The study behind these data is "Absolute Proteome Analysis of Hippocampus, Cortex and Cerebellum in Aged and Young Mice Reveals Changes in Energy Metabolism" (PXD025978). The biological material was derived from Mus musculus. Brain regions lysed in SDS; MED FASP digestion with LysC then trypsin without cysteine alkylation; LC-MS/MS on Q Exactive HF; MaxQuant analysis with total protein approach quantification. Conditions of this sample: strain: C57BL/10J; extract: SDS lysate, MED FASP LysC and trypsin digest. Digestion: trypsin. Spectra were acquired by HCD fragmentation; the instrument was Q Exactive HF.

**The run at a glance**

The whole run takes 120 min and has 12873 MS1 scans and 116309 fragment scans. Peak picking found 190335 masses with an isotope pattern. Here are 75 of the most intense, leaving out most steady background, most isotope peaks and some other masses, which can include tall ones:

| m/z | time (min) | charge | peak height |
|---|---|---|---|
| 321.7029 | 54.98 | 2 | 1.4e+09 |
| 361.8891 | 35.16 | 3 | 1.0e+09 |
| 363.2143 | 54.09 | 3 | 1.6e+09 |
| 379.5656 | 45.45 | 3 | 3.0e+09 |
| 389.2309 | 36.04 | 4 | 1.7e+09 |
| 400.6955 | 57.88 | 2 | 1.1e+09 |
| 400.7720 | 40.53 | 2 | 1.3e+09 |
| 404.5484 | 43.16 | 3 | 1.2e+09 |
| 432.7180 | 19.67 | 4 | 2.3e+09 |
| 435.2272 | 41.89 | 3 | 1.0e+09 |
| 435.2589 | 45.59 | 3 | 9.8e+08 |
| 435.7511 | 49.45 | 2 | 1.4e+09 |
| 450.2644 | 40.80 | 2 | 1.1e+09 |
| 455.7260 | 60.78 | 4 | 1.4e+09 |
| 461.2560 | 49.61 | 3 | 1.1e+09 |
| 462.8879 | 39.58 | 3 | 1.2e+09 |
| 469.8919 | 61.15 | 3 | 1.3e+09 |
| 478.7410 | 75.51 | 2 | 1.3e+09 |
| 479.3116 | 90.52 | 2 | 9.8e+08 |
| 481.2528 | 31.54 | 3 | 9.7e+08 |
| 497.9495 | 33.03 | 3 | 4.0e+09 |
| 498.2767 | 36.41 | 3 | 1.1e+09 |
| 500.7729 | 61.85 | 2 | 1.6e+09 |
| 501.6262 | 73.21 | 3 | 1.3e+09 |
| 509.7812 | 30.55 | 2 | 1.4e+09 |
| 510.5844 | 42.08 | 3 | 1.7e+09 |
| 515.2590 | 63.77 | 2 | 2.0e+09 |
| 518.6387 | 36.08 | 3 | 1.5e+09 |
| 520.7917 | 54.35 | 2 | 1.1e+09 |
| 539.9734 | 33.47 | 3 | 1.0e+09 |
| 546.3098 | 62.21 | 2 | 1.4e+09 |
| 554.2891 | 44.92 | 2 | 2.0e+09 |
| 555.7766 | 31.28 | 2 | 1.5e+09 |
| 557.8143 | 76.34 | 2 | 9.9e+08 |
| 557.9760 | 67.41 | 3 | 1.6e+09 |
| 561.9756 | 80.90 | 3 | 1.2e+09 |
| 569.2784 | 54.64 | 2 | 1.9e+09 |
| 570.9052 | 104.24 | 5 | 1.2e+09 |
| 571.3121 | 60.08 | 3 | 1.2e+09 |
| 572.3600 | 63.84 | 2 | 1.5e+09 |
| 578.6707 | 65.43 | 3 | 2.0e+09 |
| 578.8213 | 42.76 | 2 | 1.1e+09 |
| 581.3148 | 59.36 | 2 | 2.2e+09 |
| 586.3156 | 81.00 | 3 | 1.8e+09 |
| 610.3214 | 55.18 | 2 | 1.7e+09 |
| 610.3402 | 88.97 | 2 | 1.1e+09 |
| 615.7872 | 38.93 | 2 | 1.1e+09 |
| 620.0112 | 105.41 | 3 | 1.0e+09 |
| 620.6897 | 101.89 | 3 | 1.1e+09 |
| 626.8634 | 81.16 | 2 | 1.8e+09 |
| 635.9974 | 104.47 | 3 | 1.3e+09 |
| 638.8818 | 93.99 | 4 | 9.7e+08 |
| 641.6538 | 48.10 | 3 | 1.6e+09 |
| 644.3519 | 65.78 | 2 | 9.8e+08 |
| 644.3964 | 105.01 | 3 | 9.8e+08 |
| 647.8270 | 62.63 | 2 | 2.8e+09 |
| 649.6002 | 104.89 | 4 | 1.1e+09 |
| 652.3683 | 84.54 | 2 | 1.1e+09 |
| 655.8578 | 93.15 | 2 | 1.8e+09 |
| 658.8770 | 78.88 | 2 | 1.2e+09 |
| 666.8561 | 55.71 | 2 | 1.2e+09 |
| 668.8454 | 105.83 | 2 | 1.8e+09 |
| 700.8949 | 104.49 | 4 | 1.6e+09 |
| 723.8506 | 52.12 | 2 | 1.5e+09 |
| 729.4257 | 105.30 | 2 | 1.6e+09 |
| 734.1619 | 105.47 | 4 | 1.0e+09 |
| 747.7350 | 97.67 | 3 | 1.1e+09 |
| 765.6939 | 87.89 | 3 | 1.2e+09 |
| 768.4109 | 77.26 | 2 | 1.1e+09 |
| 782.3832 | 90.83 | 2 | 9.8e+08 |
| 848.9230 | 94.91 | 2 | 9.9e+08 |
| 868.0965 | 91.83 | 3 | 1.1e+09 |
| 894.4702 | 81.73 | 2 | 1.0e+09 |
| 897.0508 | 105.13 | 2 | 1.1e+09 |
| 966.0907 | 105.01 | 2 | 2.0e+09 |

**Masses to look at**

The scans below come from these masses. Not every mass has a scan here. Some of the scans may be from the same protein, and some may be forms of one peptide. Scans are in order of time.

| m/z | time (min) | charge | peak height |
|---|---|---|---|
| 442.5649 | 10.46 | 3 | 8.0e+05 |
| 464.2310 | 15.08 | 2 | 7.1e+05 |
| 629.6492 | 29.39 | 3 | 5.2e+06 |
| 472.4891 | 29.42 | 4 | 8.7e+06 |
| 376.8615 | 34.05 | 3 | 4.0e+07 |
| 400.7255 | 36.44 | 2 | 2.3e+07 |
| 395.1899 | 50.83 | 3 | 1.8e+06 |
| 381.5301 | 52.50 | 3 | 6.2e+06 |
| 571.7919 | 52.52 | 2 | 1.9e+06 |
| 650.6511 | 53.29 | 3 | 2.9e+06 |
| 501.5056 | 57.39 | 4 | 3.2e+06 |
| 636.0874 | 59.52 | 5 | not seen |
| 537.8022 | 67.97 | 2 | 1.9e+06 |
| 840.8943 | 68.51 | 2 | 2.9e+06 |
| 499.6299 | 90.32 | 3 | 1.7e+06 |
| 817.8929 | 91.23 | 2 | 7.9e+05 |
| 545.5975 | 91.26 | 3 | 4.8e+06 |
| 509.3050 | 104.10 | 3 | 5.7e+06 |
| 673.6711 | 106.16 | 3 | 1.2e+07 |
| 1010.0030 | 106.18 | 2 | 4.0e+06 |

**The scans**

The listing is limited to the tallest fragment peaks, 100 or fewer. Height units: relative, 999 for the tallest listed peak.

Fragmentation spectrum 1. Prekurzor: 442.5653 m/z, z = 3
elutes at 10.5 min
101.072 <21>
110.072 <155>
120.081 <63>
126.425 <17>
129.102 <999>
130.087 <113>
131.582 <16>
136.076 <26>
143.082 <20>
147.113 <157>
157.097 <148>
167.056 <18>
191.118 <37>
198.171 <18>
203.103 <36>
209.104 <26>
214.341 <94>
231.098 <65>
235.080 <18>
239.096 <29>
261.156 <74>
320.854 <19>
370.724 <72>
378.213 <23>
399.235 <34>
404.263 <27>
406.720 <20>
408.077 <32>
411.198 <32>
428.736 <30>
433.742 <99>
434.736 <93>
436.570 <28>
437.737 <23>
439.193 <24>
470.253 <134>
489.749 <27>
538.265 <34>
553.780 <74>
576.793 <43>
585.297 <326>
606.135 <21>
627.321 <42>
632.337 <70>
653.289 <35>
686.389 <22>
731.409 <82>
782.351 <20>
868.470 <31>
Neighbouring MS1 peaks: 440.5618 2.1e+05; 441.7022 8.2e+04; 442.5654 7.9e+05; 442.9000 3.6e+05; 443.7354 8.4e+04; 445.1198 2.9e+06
Marked peaks: 147.11 y1 +K; 261.16 y2 +N; 632.34 y5 +DQK; 731.41 y6 +V; 868.47 y7 +H; 434.74 y7^2; 470.25 y8^2 +A; 585.30 y10^2 +TE; 157.10 b2 +GV; 130.09 y1-NH3; 129.10 a2; 203.10 int(TE-CO); 209.10 int(AH); 231.10 int(TE); 439.19 int(TEAH); 101.07 Imm-Q; 110.07 Imm-H
Candidate: GVTEAHVDQKNK
P(correct): 99%
Other possibilities: none in contention
Source protein: Glutamine amidotransferase-like class 1 domain-containing protein 3, mitochondrial (Gatd3, Q9D172)

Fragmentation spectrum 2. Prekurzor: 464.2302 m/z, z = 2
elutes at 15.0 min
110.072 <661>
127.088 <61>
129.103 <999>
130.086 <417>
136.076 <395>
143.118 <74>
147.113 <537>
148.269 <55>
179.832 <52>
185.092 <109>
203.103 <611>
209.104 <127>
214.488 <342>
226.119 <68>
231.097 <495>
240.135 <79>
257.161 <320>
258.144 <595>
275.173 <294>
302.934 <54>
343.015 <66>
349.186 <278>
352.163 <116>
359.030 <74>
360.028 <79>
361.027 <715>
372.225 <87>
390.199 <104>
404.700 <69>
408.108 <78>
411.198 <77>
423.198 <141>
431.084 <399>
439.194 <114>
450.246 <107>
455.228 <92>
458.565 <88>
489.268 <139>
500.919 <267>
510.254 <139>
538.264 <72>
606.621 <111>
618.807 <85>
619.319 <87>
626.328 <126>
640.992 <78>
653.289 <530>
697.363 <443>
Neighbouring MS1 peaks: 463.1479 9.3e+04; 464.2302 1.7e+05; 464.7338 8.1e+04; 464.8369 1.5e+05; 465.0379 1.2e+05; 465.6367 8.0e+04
Marked peaks: 147.11 y1 +K; 275.17 y2 +Q; 390.20 y3 +D; 489.27 y4 +V; 626.33 y5 +H; 697.36 y6 +A; 349.19 y6^2; 231.10 b2 +TE; 439.19 b4 +AH; 538.26 b5 +V; 653.29 b6 +D; 129.10 y1-H2O; 130.09 y1-NH3; 257.16 y2-H2O; 258.14 y2-NH3; 404.70 y7-H2O^2; 203.10 a2; 411.20 a4; 455.23 parent-H2O^2; 209.10 int(AH); 352.16 int(HVD); 423.20 int(AHVD); 110.07 Imm-H
Candidate: TEAHVDQK
P(correct): 99%
Other possibilities: none in contention
Source protein: Glutamine amidotransferase-like class 1 domain-containing protein 3, mitochondrial (Gatd3, Q9D172)

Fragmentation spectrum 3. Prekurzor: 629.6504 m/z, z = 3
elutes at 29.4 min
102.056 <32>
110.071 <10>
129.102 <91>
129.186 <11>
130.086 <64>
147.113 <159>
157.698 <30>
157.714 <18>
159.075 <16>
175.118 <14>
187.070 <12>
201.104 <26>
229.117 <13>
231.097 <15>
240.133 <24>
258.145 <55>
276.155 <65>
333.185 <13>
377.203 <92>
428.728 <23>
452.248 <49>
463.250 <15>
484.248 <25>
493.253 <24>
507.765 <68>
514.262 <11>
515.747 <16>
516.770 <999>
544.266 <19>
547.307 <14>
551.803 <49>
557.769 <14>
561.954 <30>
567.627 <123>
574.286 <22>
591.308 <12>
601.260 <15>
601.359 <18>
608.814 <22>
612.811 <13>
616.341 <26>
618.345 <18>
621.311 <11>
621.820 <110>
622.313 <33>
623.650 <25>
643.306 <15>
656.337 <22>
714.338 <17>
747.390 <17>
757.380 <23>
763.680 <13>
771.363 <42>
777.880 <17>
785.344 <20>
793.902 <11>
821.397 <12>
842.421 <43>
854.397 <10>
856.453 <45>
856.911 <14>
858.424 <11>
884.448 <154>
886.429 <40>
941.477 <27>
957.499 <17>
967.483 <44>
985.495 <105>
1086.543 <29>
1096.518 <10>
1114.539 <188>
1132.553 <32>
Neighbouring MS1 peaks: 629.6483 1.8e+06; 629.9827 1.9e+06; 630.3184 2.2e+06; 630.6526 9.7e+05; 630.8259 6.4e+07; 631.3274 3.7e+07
Marked peaks: 175.12 y1 +R; 333.19 y3 +SA; 551.80 y10^2; 567.63 y15^3; 187.07 b2 +GE; 785.34 b7; 777.88 b14^2; 821.40 b15^2 +S; 856.91 b16^2 +A; 842.42 y8-NH3; 793.90 y14-NH3^2; 159.08 a2; 623.65 parent-H2O^3; 102.06 Imm-E
Candidate: GEPSERESRNVLAESAR
P(correct): 90%
Other possibilities: none in contention
Source protein: Glutamine amidotransferase-like class 1 domain-containing protein 3, mitochondrial (Gatd3, Q9D172)

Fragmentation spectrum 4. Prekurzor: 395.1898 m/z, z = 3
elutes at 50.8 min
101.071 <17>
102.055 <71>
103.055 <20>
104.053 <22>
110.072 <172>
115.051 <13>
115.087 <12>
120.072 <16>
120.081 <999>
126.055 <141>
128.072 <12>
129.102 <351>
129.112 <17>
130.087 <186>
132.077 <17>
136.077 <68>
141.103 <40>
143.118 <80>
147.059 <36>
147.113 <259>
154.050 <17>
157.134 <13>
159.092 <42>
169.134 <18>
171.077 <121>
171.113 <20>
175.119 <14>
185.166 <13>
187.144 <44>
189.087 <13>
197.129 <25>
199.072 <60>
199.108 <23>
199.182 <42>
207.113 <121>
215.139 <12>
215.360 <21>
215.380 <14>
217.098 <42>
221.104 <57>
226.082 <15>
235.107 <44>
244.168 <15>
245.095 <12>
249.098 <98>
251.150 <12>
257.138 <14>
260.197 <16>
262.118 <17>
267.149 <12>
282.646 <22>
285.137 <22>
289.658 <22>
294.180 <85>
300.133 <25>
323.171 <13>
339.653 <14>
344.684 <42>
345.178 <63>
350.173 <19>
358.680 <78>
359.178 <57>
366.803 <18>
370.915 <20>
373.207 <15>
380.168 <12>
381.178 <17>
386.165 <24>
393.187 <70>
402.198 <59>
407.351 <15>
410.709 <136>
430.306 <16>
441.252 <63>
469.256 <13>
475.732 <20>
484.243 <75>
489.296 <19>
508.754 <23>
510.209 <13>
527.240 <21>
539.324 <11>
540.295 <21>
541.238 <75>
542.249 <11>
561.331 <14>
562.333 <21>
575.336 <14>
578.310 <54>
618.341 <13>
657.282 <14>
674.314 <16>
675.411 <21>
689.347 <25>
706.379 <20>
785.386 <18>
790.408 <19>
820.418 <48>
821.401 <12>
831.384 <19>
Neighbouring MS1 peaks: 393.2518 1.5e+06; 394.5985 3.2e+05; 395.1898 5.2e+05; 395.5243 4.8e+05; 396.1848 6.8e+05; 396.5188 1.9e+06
Marked peaks: 147.11 y1 +K; 294.18 y2 +F; 441.25 y3 +F; 578.31 y4 +H; 289.66 y4^2; 706.38 y5 +Q; 820.42 y6 +N; 410.71 y6^2; 484.24 y7^2 +F; 129.10 y1-H2O; 130.09 y1-NH3; 689.35 y5-NH3; 345.18 y5-NH3^2; 402.20 y6-NH3^2; 475.73 y7-NH3^2; 199.07 b2-H2O; 102.06 a1; 189.09 a2; 207.11 int(SF-CO); 217.10 int(SF-H2O); 235.11 int(SF); 257.14 int(HF-CO); 262.12 int(FN); 285.14 int(HF); 380.17 int(NQH); 527.24 int(FNQH); 101.07 Imm-Q; 110.07 Imm-H; 120.08 Imm-F
Candidate: ESFNQHFFK
P(correct): 99%
Other possibilities: none in contention
Source protein: Semaphorin-4D (Sema4d, O09126)

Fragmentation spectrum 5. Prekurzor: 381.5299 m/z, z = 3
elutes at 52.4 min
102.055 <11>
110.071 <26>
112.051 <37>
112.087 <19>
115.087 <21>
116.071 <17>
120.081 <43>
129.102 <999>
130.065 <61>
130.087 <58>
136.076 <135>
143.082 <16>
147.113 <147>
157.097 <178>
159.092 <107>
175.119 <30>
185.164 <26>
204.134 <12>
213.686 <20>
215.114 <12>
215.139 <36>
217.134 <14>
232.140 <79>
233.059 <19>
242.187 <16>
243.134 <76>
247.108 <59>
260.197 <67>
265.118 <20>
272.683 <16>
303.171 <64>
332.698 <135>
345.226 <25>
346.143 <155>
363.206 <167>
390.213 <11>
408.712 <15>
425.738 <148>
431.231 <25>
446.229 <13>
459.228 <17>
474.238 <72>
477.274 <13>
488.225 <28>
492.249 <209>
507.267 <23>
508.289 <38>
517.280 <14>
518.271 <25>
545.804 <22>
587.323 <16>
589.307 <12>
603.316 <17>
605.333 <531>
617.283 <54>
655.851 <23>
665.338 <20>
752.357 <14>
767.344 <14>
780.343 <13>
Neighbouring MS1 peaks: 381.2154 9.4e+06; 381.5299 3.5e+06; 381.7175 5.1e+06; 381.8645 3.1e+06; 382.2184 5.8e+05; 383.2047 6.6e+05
Marked peaks: 175.12 y1 +R; 232.14 y2 +G; 345.23 y3 +I; 508.29 y4 +Y; 332.70 y5^2 +R; 425.74 y6^2 +W; 507.27 y7^2 +Y; 215.11 y2-NH3; 617.28 b4-H2O; 780.34 b5-H2O; 102.06 a1; 265.12 a2; 112.09 Imm-R-NH3; 136.08 Imm-Y; 159.09 Imm-W
Candidate: EYWRYIGR
P(correct): 99%
Other possibilities: none in contention
Source protein: Protein farnesyltransferase/geranylgeranyltransferase type-1 subunit alpha (Fnta, Q61239)

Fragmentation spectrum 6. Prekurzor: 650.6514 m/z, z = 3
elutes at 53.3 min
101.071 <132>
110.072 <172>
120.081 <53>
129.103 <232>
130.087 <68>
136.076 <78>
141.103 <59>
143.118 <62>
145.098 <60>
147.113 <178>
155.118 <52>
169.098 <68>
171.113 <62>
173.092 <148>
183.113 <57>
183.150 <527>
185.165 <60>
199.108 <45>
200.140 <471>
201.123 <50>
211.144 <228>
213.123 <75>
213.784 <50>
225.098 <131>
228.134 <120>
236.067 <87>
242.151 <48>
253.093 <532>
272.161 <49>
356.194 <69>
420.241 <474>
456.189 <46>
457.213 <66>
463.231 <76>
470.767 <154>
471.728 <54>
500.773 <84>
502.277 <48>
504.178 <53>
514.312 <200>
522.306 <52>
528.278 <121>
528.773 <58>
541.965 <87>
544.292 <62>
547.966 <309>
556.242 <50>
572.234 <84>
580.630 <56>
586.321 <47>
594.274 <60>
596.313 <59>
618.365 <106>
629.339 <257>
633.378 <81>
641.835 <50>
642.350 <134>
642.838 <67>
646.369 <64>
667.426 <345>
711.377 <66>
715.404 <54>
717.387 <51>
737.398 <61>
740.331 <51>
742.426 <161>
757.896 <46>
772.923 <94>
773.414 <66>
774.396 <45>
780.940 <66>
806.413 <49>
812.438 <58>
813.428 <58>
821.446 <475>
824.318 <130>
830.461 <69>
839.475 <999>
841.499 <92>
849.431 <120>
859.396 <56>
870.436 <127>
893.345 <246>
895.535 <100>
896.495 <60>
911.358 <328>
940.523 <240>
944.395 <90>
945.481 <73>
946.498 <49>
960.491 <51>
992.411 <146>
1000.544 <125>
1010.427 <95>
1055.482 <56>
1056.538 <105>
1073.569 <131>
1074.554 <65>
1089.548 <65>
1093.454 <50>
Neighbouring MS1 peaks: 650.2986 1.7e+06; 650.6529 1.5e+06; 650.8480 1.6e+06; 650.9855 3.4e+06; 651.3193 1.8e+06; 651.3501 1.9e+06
Marked peaks: 147.11 y1 +K; 514.31 y4 +NRP; 629.34 y5 +D; 742.43 y6 +I; 839.48 y7 +P; 420.24 y7^2; 940.52 y8 +T; 470.77 y8^2; 849.43 y15^2; 253.09 b2 +DH; 463.23 b4 +PL; 594.27 b5 +M; 824.32 b7 +DD; 911.36 b8 +S; 1010.43 b9 +V; 556.24 b10^2 +T; 129.10 y1-H2O; 130.09 y1-NH3; 893.35 b8-H2O; 992.41 b9-H2O; 1093.45 b10-H2O; 225.10 a2; 457.21 int(PLMD); 596.31 int(PIDNR); 110.07 Imm-H
Candidate: DHPLMDDSVTPIDNRPK
P(correct): 99%
Other possibilities: none in contention
Source protein: Semaphorin-4D (Sema4d, O09126)

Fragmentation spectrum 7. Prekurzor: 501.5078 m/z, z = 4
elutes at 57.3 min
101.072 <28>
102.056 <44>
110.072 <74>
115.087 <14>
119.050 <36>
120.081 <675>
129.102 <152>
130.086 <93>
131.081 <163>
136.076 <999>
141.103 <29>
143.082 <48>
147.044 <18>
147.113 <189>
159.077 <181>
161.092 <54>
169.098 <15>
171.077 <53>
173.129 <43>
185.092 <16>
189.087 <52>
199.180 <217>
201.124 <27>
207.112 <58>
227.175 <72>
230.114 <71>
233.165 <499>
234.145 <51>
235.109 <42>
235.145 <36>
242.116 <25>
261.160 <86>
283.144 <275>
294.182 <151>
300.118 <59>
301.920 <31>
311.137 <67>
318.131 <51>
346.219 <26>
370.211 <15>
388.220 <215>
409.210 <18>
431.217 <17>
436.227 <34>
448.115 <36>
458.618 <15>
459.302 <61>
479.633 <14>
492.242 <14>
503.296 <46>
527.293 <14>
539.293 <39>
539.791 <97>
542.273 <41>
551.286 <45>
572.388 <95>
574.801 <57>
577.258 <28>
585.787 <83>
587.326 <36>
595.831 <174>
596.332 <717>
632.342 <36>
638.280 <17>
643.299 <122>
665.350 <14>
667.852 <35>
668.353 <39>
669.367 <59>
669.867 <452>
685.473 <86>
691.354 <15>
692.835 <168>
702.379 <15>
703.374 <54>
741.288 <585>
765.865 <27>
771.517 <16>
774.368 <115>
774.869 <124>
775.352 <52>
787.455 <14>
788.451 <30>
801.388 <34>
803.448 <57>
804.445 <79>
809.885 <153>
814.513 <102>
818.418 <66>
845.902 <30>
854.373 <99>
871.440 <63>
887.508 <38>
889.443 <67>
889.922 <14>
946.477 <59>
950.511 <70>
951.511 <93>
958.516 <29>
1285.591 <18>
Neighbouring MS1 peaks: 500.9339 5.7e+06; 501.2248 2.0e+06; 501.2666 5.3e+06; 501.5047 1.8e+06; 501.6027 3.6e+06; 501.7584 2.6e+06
Marked peaks: 147.11 y1 +K; 503.30 y4 +ARE; 632.34 y5 +E; 818.42 y6 +W; 946.48 y7 +Q; 542.27 y8^2 +H; 585.79 y9^2 +S; 1285.59 y10 +D; 643.30 y10^2; 692.84 y11^2 +V; 774.37 y12^2 +Y; 809.89 y13^2 +A; 227.18 b2 +LL; 129.10 y1-H2O; 130.09 y1-NH3; 801.39 y6-NH3; 199.18 a2; 230.11 int(SAA); 101.07 Imm-Q; 102.06 Imm-E; 110.07 Imm-H; 136.08 Imm-Y; 774.87 y12^2 iso1
Candidate: LLSAAYVDSHQWEAREK
P(correct): 99%
Other possibilities: none in contention
Source protein: Small ribosomal subunit protein mS27 (Mrps27, Q8BK72)

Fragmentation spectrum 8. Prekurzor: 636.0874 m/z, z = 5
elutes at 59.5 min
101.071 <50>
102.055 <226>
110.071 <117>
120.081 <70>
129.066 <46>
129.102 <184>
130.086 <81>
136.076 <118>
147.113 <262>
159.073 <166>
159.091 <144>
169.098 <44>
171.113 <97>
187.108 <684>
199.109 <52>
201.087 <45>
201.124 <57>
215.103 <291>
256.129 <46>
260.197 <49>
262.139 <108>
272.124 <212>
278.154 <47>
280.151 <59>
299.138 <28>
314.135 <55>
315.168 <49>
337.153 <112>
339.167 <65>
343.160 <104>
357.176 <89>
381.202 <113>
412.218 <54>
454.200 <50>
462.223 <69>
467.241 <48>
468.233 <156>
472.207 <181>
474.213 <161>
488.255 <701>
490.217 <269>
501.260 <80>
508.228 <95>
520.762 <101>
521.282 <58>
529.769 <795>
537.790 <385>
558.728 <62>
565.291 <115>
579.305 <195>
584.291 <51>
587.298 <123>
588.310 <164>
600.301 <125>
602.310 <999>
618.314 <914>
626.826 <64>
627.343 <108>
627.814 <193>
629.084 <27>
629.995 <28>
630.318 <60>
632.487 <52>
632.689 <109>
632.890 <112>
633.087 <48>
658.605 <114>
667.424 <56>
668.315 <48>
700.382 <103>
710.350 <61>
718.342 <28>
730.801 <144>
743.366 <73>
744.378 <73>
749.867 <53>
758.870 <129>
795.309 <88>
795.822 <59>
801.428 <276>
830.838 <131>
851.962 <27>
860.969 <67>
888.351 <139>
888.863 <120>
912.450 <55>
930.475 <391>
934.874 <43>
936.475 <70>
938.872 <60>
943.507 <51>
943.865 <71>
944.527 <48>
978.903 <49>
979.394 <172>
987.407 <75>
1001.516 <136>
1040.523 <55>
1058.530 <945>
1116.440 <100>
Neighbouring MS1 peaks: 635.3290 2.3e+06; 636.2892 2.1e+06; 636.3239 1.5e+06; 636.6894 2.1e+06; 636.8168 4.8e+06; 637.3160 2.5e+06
Marked peaks: 147.11 y1 +K; 262.14 y2 +D; 979.39 y8; 1116.44 y9 +H; 558.73 y9^2; 730.80 y12^2 +SAW; 795.31 y13^2 +E; 830.84 y14^2 +A; 888.35 y15^2 +D; 938.87 y16^2 +T; 987.41 y17^2 +P; 658.61 y17^3; 488.26 b8^2; 537.79 b9^2 +V; 602.31 b10^2 +E; 758.87 b13^2 +PTD; 129.10 y1-H2O; 130.09 y1-NH3; 978.90 y17-NH3^2; 749.87 b13-H2O^2; 632.49 parent-H2O^5; 632.69 parent-NH3^5; 314.14 int(PTD); 102.06 Imm-E; 110.07 Imm-H; 120.08 Imm-F; 159.09 Imm-W; 632.89 parent-NH3^5 iso1; 633.09 parent-NH3^5 iso2
Candidate: RREFITGDVEPTDAESAWHSENEEEDK
P(correct): 90%
Other possibilities: none in contention
Source protein: Nucleosome assembly protein 1-like 4 (Nap1l4, Q78ZA7)
Probably mixed in: DVGAETLLHSCK/2 at m/z 636.82, with 215.10 b2; 272.12 b3; 337.15 y3; 343.16 b4; 472.21 b5; 474.21 y4; 587.30 y5; 700.38 y6; 801.43 y7; 930.48 y8; 936.48 b9; 1001.52 y9; 1058.53 y10

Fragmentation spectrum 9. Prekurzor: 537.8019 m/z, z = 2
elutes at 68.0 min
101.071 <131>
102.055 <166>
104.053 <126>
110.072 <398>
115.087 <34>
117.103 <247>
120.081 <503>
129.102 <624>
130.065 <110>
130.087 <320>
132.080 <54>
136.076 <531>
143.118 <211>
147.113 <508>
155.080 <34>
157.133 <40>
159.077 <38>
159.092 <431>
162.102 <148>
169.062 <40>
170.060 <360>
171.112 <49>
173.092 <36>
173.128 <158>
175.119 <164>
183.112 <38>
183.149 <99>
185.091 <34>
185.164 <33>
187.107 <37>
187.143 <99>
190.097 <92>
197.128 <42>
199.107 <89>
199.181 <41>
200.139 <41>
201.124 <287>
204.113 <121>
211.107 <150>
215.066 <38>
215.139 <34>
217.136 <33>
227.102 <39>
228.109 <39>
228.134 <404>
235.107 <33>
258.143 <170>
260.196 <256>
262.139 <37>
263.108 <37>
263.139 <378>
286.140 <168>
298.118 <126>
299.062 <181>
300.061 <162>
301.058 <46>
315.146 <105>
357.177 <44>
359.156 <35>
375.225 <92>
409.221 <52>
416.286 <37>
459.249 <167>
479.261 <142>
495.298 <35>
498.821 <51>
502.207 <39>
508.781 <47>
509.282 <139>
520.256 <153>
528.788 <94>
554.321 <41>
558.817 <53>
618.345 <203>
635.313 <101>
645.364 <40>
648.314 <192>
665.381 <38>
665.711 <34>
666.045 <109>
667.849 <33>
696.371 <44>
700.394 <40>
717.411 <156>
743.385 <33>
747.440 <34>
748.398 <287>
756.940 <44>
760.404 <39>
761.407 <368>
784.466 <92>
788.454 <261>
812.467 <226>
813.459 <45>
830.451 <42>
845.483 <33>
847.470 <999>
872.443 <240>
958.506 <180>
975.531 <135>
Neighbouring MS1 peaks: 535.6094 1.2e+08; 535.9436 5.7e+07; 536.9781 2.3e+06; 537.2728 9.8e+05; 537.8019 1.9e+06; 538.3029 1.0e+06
Marked peaks: 263.14 y2 +PF; 635.31 y5 +RES; 748.40 y6 +L; 847.47 y7 +V; 975.53 y8 +Q; 228.13 b2 +VQ; 812.47 b7; 830.45 y7-NH3; 958.51 y8-NH3; 479.26 y8-H2O^2; 211.11 b2-NH3; 200.14 a2; 784.47 a7; 528.79 parent-H2O^2; 101.07 Imm-Q; 102.06 Imm-E; 120.08 Imm-F
Candidate: VQVLRESPF
P(correct): 75%
Other possibilities: none in contention
Source protein: Putative mitochondrial transporter UCP3 (Ucp3, P56501), if the peptide is right

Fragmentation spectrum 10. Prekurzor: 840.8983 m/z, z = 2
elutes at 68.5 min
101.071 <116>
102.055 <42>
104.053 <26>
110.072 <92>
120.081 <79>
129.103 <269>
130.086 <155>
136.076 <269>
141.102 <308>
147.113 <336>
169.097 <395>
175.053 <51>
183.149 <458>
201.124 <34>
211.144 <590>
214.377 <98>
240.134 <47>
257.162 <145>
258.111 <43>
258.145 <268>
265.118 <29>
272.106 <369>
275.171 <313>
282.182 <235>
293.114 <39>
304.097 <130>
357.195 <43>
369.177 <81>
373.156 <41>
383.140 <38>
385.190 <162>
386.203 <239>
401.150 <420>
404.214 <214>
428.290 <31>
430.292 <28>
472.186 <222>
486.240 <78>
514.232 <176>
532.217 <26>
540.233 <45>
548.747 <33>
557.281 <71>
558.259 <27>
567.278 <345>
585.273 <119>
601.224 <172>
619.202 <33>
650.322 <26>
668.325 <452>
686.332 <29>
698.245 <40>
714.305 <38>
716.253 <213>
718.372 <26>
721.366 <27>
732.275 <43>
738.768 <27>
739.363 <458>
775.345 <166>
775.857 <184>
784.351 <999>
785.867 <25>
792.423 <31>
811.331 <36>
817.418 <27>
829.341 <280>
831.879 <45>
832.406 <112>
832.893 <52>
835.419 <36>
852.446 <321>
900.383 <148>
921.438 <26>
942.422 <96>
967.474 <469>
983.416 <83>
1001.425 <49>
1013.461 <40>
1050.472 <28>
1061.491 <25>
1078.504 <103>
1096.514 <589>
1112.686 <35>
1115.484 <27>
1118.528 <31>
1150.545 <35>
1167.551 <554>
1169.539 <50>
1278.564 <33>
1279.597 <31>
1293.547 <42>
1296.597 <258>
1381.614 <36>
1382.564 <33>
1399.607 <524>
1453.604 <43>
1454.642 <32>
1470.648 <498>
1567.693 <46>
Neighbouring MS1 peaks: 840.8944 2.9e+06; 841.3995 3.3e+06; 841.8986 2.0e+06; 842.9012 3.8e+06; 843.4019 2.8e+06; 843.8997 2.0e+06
Marked peaks: 147.11 y1 +K; 275.17 y2 +Q; 404.21 y3 +E; 567.28 y4 +Y; 668.33 y5 +T; 739.36 y6 +A; 852.45 y7 +L; 967.47 y8 +D; 1096.51 y9 +E; 1167.55 y10 +A; 1296.60 y11 +E; 1399.61 y12 +C; 1470.65 y13 +A; 1567.69 y14 +P; 784.35 y14^2; 211.14 b2 +LP; 282.18 b3 +A; 385.19 b4 +C; 514.23 b5 +E; 585.27 b6 +A; 829.34 b8 +ED; 942.42 b9 +L; 1013.46 b10 +A; 129.10 y1-H2O; 130.09 y1-NH3; 257.16 y2-H2O; 258.15 y2-NH3; 386.20 y3-H2O; 835.42 y7-NH3; 1078.50 y9-H2O; 1453.60 y13-NH3; 775.35 y14-H2O^2; 811.33 b8-H2O; 183.15 a2; 357.20 a4; 486.24 a5; 141.10 int(PA-CO); 169.10 int(PA); 175.05 int(AC); 258.11 int(EQ); 265.12 int(TY); 272.11 int(PAC); 293.11 int(YE); 304.10 int(ACE); 401.15 int(PACE); 472.19 int(PACEA); 601.22 int(PACEAE); 101.07 Imm-Q; 102.06 Imm-E; 136.08 Imm-Y
Candidate: LPACEAEDLATYEQK
P(correct): 99%
Other possibilities: none in contention
Source protein: Small ribosomal subunit protein mS27 (Mrps27, Q8BK72)

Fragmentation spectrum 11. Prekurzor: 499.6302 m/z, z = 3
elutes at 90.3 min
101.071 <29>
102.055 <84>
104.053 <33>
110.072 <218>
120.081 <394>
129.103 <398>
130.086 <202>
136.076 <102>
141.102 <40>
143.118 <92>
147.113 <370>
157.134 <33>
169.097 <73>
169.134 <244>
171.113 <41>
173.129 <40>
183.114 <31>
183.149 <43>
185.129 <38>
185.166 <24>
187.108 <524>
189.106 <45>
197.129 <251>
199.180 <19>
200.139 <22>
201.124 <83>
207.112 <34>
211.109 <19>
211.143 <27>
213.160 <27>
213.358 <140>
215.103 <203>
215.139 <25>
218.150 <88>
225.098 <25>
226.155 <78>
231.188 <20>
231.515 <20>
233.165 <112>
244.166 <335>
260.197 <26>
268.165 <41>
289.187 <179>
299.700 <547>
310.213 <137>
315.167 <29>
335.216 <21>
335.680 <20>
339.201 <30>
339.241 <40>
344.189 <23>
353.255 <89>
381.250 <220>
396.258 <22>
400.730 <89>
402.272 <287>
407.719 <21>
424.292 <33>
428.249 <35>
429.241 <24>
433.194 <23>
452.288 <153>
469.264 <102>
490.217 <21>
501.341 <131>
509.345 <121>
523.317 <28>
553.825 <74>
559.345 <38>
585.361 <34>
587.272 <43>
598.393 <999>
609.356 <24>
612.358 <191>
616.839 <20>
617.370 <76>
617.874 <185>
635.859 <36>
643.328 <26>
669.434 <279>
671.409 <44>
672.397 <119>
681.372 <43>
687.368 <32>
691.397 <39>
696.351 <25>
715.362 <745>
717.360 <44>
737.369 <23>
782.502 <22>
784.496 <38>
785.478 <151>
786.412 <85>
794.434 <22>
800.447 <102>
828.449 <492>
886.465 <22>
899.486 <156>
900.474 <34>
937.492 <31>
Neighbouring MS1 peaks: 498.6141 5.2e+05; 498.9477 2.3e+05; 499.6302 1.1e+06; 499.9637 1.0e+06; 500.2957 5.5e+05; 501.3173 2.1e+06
Marked peaks: 147.11 y1 +K; 218.15 y2 +A; 289.19 y3 +A; 402.27 y4 +L; 501.34 y5 +V; 598.39 y6 +P; 299.70 y6^2; 669.43 y7 +A; 335.22 y7^2; 226.16 b2 +KP; 339.24 b3 +I; 396.26 b4 +G; 509.35 b5 +L; 612.36 b6 +C; 715.36 b7 +C; 828.45 b8 +I; 899.49 b9 +A; 129.10 y1-H2O; 130.09 y1-NH3; 200.14 y2-H2O; 201.12 y2-NH3; 687.37 a7; 800.45 a8; 141.10 int(AP-CO); 143.12 int(IG-CO); 157.13 int(IA-CO); 169.10 int(AP); 169.13 int(PV-CO); 171.11 int(IG); 183.15 int(PI-CO); 185.13 int(IA); 185.17 int(VL-CO); 197.13 int(PV); 211.14 int(PI); 213.16 int(VL); 268.17 int(PIG); 310.21 int(PVL); 381.25 int(PIGL); 433.19 int(LCCI); 452.29 int(PVLAA); 587.27 int(PIGLCC)
Candidate: KPIGLCCIAPVLAAK
P(correct): 99%
Other possibilities: none in contention
Source protein: Glutamine amidotransferase-like class 1 domain-containing protein 3, mitochondrial (Gatd3, Q9D172)

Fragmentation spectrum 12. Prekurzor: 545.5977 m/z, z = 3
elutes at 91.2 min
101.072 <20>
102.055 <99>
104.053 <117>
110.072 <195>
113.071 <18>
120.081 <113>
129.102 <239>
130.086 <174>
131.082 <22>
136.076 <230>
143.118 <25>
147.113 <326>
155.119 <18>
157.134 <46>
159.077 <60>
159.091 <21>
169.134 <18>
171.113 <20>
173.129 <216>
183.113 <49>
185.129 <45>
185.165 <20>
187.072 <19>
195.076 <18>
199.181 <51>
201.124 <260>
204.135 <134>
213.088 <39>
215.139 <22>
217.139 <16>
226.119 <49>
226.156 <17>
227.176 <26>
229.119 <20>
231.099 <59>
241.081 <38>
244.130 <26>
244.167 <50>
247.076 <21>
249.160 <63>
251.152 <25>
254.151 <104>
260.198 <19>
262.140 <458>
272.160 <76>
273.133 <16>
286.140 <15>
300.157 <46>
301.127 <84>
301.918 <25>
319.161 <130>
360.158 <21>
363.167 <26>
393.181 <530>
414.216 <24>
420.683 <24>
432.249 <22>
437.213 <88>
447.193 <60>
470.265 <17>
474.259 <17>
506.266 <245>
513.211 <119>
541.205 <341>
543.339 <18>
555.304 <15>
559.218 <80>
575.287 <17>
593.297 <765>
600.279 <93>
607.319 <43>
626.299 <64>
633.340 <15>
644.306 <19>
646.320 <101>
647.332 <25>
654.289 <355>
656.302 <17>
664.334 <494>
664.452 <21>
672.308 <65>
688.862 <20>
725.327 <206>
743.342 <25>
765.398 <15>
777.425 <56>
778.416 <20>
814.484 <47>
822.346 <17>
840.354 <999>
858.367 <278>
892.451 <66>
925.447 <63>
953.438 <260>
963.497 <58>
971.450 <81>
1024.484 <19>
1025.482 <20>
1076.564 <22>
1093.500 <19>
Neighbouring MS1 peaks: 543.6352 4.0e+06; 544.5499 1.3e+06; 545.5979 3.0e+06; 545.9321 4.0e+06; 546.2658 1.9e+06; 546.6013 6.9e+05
Marked peaks: 147.11 y1 +K; 262.14 y2 +D; 393.18 y3 +M; 506.27 y4 +L; 593.30 y5 +S; 664.33 y6 +A; 777.43 y7 +L; 892.45 y8 +D; 963.50 y9 +A; 1076.56 y10 +L; 607.32 y11^2 +H; 559.22 b4; 672.31 b5 +L; 743.34 b6 +A; 858.37 b7 +D; 971.45 b8 +L; 129.10 y1-H2O; 130.09 y1-NH3; 244.13 y2-H2O; 575.29 y5-H2O; 646.32 y6-H2O; 241.08 b2-H2O; 541.21 b4-H2O; 654.29 b5-H2O; 725.33 b6-H2O; 363.17 b6-H2O^2; 840.35 b7-H2O; 420.68 b7-H2O^2; 953.44 b8-H2O; 1024.48 b9-H2O; 102.06 a1; 231.10 a2; 644.31 a5; 131.08 int(AS-CO); 157.13 int(LA-CO); 159.08 int(AS); 173.13 int(SL-CO); 183.11 int(SL-H2O); 185.13 int(LA); 187.07 int(AD); 201.12 int(SL); 229.12 int(DL); 247.08 int(MD); 251.15 int(HL); 254.15 int(LAS-H2O); 272.16 int(LAS); 300.16 int(LAD); 360.16 int(LMD); 414.22 int(YHL); 437.21 int(HLAD); 447.19 int(SLMD); 104.05 Imm-M; 110.07 Imm-H; 136.08 Imm-Y; 1025.48 b9-H2O iso1
Candidate: EEYHLADLASLMDK
P(correct): 99%
Other possibilities: none in contention
Source protein: Small ribosomal subunit protein mS27 (Mrps27, Q8BK72)

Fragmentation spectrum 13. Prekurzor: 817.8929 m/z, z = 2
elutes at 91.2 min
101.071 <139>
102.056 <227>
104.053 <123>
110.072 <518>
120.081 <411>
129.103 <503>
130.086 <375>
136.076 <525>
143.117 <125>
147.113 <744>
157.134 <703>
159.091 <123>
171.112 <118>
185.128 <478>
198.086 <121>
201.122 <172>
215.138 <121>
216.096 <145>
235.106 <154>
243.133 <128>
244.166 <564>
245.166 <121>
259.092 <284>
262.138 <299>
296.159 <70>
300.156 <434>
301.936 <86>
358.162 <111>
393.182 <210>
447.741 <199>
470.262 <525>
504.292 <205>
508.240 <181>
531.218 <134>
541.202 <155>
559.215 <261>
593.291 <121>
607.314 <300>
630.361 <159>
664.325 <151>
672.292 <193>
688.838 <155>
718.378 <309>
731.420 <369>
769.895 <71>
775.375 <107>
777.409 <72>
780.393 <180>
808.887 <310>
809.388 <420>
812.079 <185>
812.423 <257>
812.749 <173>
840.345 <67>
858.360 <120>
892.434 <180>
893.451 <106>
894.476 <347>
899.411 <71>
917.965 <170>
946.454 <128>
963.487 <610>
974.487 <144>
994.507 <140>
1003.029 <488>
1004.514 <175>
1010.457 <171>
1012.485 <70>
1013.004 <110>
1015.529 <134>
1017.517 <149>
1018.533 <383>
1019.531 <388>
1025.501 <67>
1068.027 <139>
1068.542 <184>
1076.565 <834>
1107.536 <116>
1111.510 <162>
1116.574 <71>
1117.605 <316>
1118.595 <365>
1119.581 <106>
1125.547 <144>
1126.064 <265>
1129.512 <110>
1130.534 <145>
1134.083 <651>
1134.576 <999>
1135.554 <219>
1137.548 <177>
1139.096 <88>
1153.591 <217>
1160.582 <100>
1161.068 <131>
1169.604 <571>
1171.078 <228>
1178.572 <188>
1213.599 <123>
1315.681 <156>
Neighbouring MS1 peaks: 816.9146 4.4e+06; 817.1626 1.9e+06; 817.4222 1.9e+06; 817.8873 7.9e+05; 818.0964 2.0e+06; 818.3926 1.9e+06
Same neutral mass as scan 12, at another charge and at about the same time. The peaks in common include that scan's y3, y5, y6, y7, y8, y9, y10 and y11^2.
Marked peaks: 147.11 y1 +K; 262.14 y2 +D; 393.18 y3 +M; 593.29 y5 +SL; 664.33 y6 +A; 777.41 y7 +L; 892.43 y8 +D; 963.49 y9 +A; 1076.57 y10 +L; 607.31 y11^2 +H; 688.84 y12^2 +Y; 259.09 b2 +EE; 559.22 b4 +YH; 672.29 b5 +L; 858.36 b7 +AD; 1129.51 b10 +LAS; 129.10 y1-H2O; 130.09 y1-NH3; 946.45 y9-NH3; 541.20 b4-H2O; 840.35 b7-H2O; 1111.51 b10-H2O; 102.06 a1; 531.22 a4; 808.89 parent-H2O^2; 809.39 parent-NH3^2; 300.16 int(LAD); 104.05 Imm-M; 110.07 Imm-H; 136.08 Imm-Y
Candidate: EEYHLADLASLMDK
P(correct): 99%
Other possibilities: none in contention
Source protein: Small ribosomal subunit protein mS27 (Mrps27, Q8BK72)

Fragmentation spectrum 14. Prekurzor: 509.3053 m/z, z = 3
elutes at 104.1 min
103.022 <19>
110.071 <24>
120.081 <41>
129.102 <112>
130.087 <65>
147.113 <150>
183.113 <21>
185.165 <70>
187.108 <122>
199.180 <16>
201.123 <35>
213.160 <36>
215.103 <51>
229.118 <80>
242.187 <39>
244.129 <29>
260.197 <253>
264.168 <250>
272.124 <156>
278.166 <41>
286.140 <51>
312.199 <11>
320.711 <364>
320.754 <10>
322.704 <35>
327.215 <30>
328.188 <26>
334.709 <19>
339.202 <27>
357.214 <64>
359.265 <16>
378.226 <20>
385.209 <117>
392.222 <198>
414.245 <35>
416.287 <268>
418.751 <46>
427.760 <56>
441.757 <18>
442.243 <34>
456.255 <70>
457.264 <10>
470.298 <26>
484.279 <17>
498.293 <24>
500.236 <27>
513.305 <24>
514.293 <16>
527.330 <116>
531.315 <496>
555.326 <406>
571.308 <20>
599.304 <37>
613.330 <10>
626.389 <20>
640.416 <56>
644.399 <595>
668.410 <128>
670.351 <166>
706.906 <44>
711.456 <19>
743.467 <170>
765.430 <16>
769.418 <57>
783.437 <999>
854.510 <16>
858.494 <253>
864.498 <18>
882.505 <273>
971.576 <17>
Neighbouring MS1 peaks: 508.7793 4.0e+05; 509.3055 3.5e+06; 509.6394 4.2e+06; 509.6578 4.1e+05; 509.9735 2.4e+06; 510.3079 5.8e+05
Marked peaks: 147.11 y1 +K; 260.20 y2 +L; 359.27 y3 +V; 416.29 y4 +G; 531.32 y5 +D; 644.40 y6 +L; 322.70 y6^2; 743.47 y7 +V; 858.49 y8 +D; 971.58 y9 +L; 706.91 y13^2; 327.22 b3 +LGR; 456.26 b4 +E; 555.33 b5 +V; 278.17 b5^2; 668.41 b6 +L; 334.71 b6^2; 783.44 b7 +D; 392.22 b7^2; 882.51 b8 +V; 441.76 b8^2; 129.10 y1-H2O; 130.09 y1-NH3; 242.19 y2-H2O; 513.31 y5-H2O; 626.39 y6-H2O; 765.43 b7-H2O; 864.50 b8-H2O; 527.33 a5; 640.42 a6; 854.51 a8; 185.17 int(VL-CO); 187.11 int(DV-CO); 201.12 int(EV-CO); 213.16 int(VL); 215.10 int(DV); 229.12 int(EV); 272.12 int(DGV); 286.14 int(LDG); 328.19 int(VLD); 385.21 int(VLDG); 442.24 int(GREV)
Candidate: LGREVLDVLDGVLK
P(correct): 99%
Other possibilities: none in contention
Source protein: Small ribosomal subunit protein mS27 (Mrps27, Q8BK72)

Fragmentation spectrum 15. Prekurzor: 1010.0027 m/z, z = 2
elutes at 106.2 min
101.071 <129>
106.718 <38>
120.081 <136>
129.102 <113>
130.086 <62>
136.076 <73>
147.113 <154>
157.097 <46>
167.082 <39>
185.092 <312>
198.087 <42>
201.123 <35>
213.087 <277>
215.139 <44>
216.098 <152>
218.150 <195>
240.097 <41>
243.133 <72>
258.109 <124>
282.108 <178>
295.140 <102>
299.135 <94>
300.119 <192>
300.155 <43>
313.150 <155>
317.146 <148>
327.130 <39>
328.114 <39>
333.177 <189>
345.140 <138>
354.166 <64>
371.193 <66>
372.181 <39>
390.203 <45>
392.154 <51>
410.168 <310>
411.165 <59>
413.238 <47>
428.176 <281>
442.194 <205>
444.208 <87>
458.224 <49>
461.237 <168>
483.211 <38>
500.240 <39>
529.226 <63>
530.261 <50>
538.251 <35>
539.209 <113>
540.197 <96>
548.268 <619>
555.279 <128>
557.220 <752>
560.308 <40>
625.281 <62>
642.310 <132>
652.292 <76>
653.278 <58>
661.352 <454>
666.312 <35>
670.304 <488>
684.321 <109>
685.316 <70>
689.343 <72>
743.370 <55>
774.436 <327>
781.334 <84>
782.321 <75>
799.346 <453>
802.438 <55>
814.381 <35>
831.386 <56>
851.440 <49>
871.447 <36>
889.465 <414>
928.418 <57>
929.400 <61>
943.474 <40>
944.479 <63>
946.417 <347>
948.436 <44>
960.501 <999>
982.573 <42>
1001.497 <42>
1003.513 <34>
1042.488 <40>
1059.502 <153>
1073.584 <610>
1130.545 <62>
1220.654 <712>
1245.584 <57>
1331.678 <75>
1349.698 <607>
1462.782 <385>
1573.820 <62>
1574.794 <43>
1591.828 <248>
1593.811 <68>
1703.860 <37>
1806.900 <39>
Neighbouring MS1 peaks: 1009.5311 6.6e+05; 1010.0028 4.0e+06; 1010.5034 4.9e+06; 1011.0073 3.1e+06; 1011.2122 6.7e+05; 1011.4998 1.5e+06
Marked peaks: 147.11 y1 +K; 218.15 y2 +A; 333.18 y3 +D; 461.24 y4 +Q; 548.27 y5 +S; 661.35 y6 +L; 774.44 y7 +I; 889.47 y8 +D; 960.50 y9 +A; 1073.58 y10 +I; 1220.65 y11 +F; 1349.70 y12 +E; 1462.78 y13 +L; 1591.83 y14 +E; 1806.90 y16 +SQ; 213.09 b2 +DP; 300.12 b3 +S; 428.18 b4 +Q; 557.22 b5 +E; 670.30 b6 +L; 799.35 b7 +E; 946.42 b8 +F; 1059.50 b9 +I; 1130.55 b10 +A; 129.10 y1-H2O; 130.09 y1-NH3; 201.12 y2-NH3; 444.21 y4-NH3; 530.26 y5-H2O; 871.45 y8-H2O; 943.47 y9-NH3; 1331.68 y12-H2O; 1573.82 y14-H2O; 1574.79 y14-NH3; 851.44 y15-H2O^2; 282.11 b3-H2O; 410.17 b4-H2O; 539.21 b5-H2O; 540.20 b5-NH3; 652.29 b6-H2O; 653.28 b6-NH3; 781.33 b7-H2O; 782.32 b7-NH3; 185.09 a2; 529.23 a5; 642.31 a6; 1001.50 parent-NH3^2; 198.09 int(SQ-H2O); 215.14 int(EL-CO); 216.10 int(SQ); 240.10 int(QE-H2O); 243.13 int(EL); 258.11 int(QE); 295.14 int(PSQ-H2O); 300.16 int(IAD); 313.15 int(PSQ); 327.13 int(SQE-H2O); 345.14 int(SQE); 371.19 int(QEL); 390.20 int(LEF); 413.24 int(IADI); 442.19 int(PSQE); 458.22 int(SQEL); 555.28 int(PSQEL); 684.32 int(PSQELE); 101.07 Imm-Q; 120.08 Imm-F
Candidate: DPSQELEFIADILSQDAK
P(correct): 99%
Other possibilities: none in contention
Source protein: Protein farnesyltransferase/geranylgeranyltransferase type-1 subunit alpha (Fnta, Q61239)

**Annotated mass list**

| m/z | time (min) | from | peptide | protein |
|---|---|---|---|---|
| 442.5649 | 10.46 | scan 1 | GVTEAHVDQKNK | Gatd3 |
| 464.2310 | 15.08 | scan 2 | TEAHVDQK | Gatd3 |
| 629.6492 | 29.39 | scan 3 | GEPSERESRNVLAESAR | Gatd3 |
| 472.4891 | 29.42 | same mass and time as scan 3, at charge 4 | GEPSERESRNVLAESAR | Gatd3 |
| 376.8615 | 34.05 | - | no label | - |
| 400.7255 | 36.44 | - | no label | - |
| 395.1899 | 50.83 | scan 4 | ESFNQHFFK | Sema4d |
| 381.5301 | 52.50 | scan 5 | EYWRYIGR | Fnta |
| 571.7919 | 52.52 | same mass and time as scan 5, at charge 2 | EYWRYIGR | Fnta |
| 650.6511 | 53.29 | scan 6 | DHPLMDDSVTPIDNRPK | Sema4d |
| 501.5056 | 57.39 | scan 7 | LLSAAYVDSHQWEAREK | Mrps27 |
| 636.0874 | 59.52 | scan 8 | RREFITGDVEPTDAESAWHSENEEEDK | Nap1l4 |
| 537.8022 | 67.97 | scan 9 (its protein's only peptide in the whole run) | VQVLRESPF (uncertain) | Ucp3, if the peptide is right (rests on one peptide) |
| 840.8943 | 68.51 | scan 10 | LPACEAEDLATYEQK | Mrps27 |
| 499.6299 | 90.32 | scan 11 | KPIGLCCIAPVLAAK | Gatd3 |
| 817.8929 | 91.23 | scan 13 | EEYHLADLASLMDK | Mrps27 |
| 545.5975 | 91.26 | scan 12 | EEYHLADLASLMDK | Mrps27 |
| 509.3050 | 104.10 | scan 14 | LGREVLDVLDGVLK | Mrps27 |
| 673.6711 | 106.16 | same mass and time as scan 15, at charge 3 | DPSQELEFIADILSQDAK | Fnta |
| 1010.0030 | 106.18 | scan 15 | DPSQELEFIADILSQDAK | Fnta |

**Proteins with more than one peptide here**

- Scans 1, 2, 3 and 11: 4 peptides of Glutamine amidotransferase-like class 1 domain-containing protein 3, mitochondrial (Gatd3, Q9D172). These scans cover residues 93-109, 169-183 and 222-233 of its 266 residues.
- Scans 4 and 6: 2 peptides of Semaphorin-4D (Sema4d, O09126). These scans cover residues 396-412 and 559-567 of its 861 residues.
- Scans 5 and 15: 2 peptides of Protein farnesyltransferase/geranylgeranyltransferase type-1 subunit alpha (Fnta, Q61239). These scans cover residues 181-198 and 354-361 of its 377 residues.
- Scans 7, 10, 12, 13 and 14: 4 peptides of Small ribosomal subunit protein mS27 (Mrps27, Q8BK72). These scans cover residues 29-59, 275-288 and 365-379 of its 415 residues.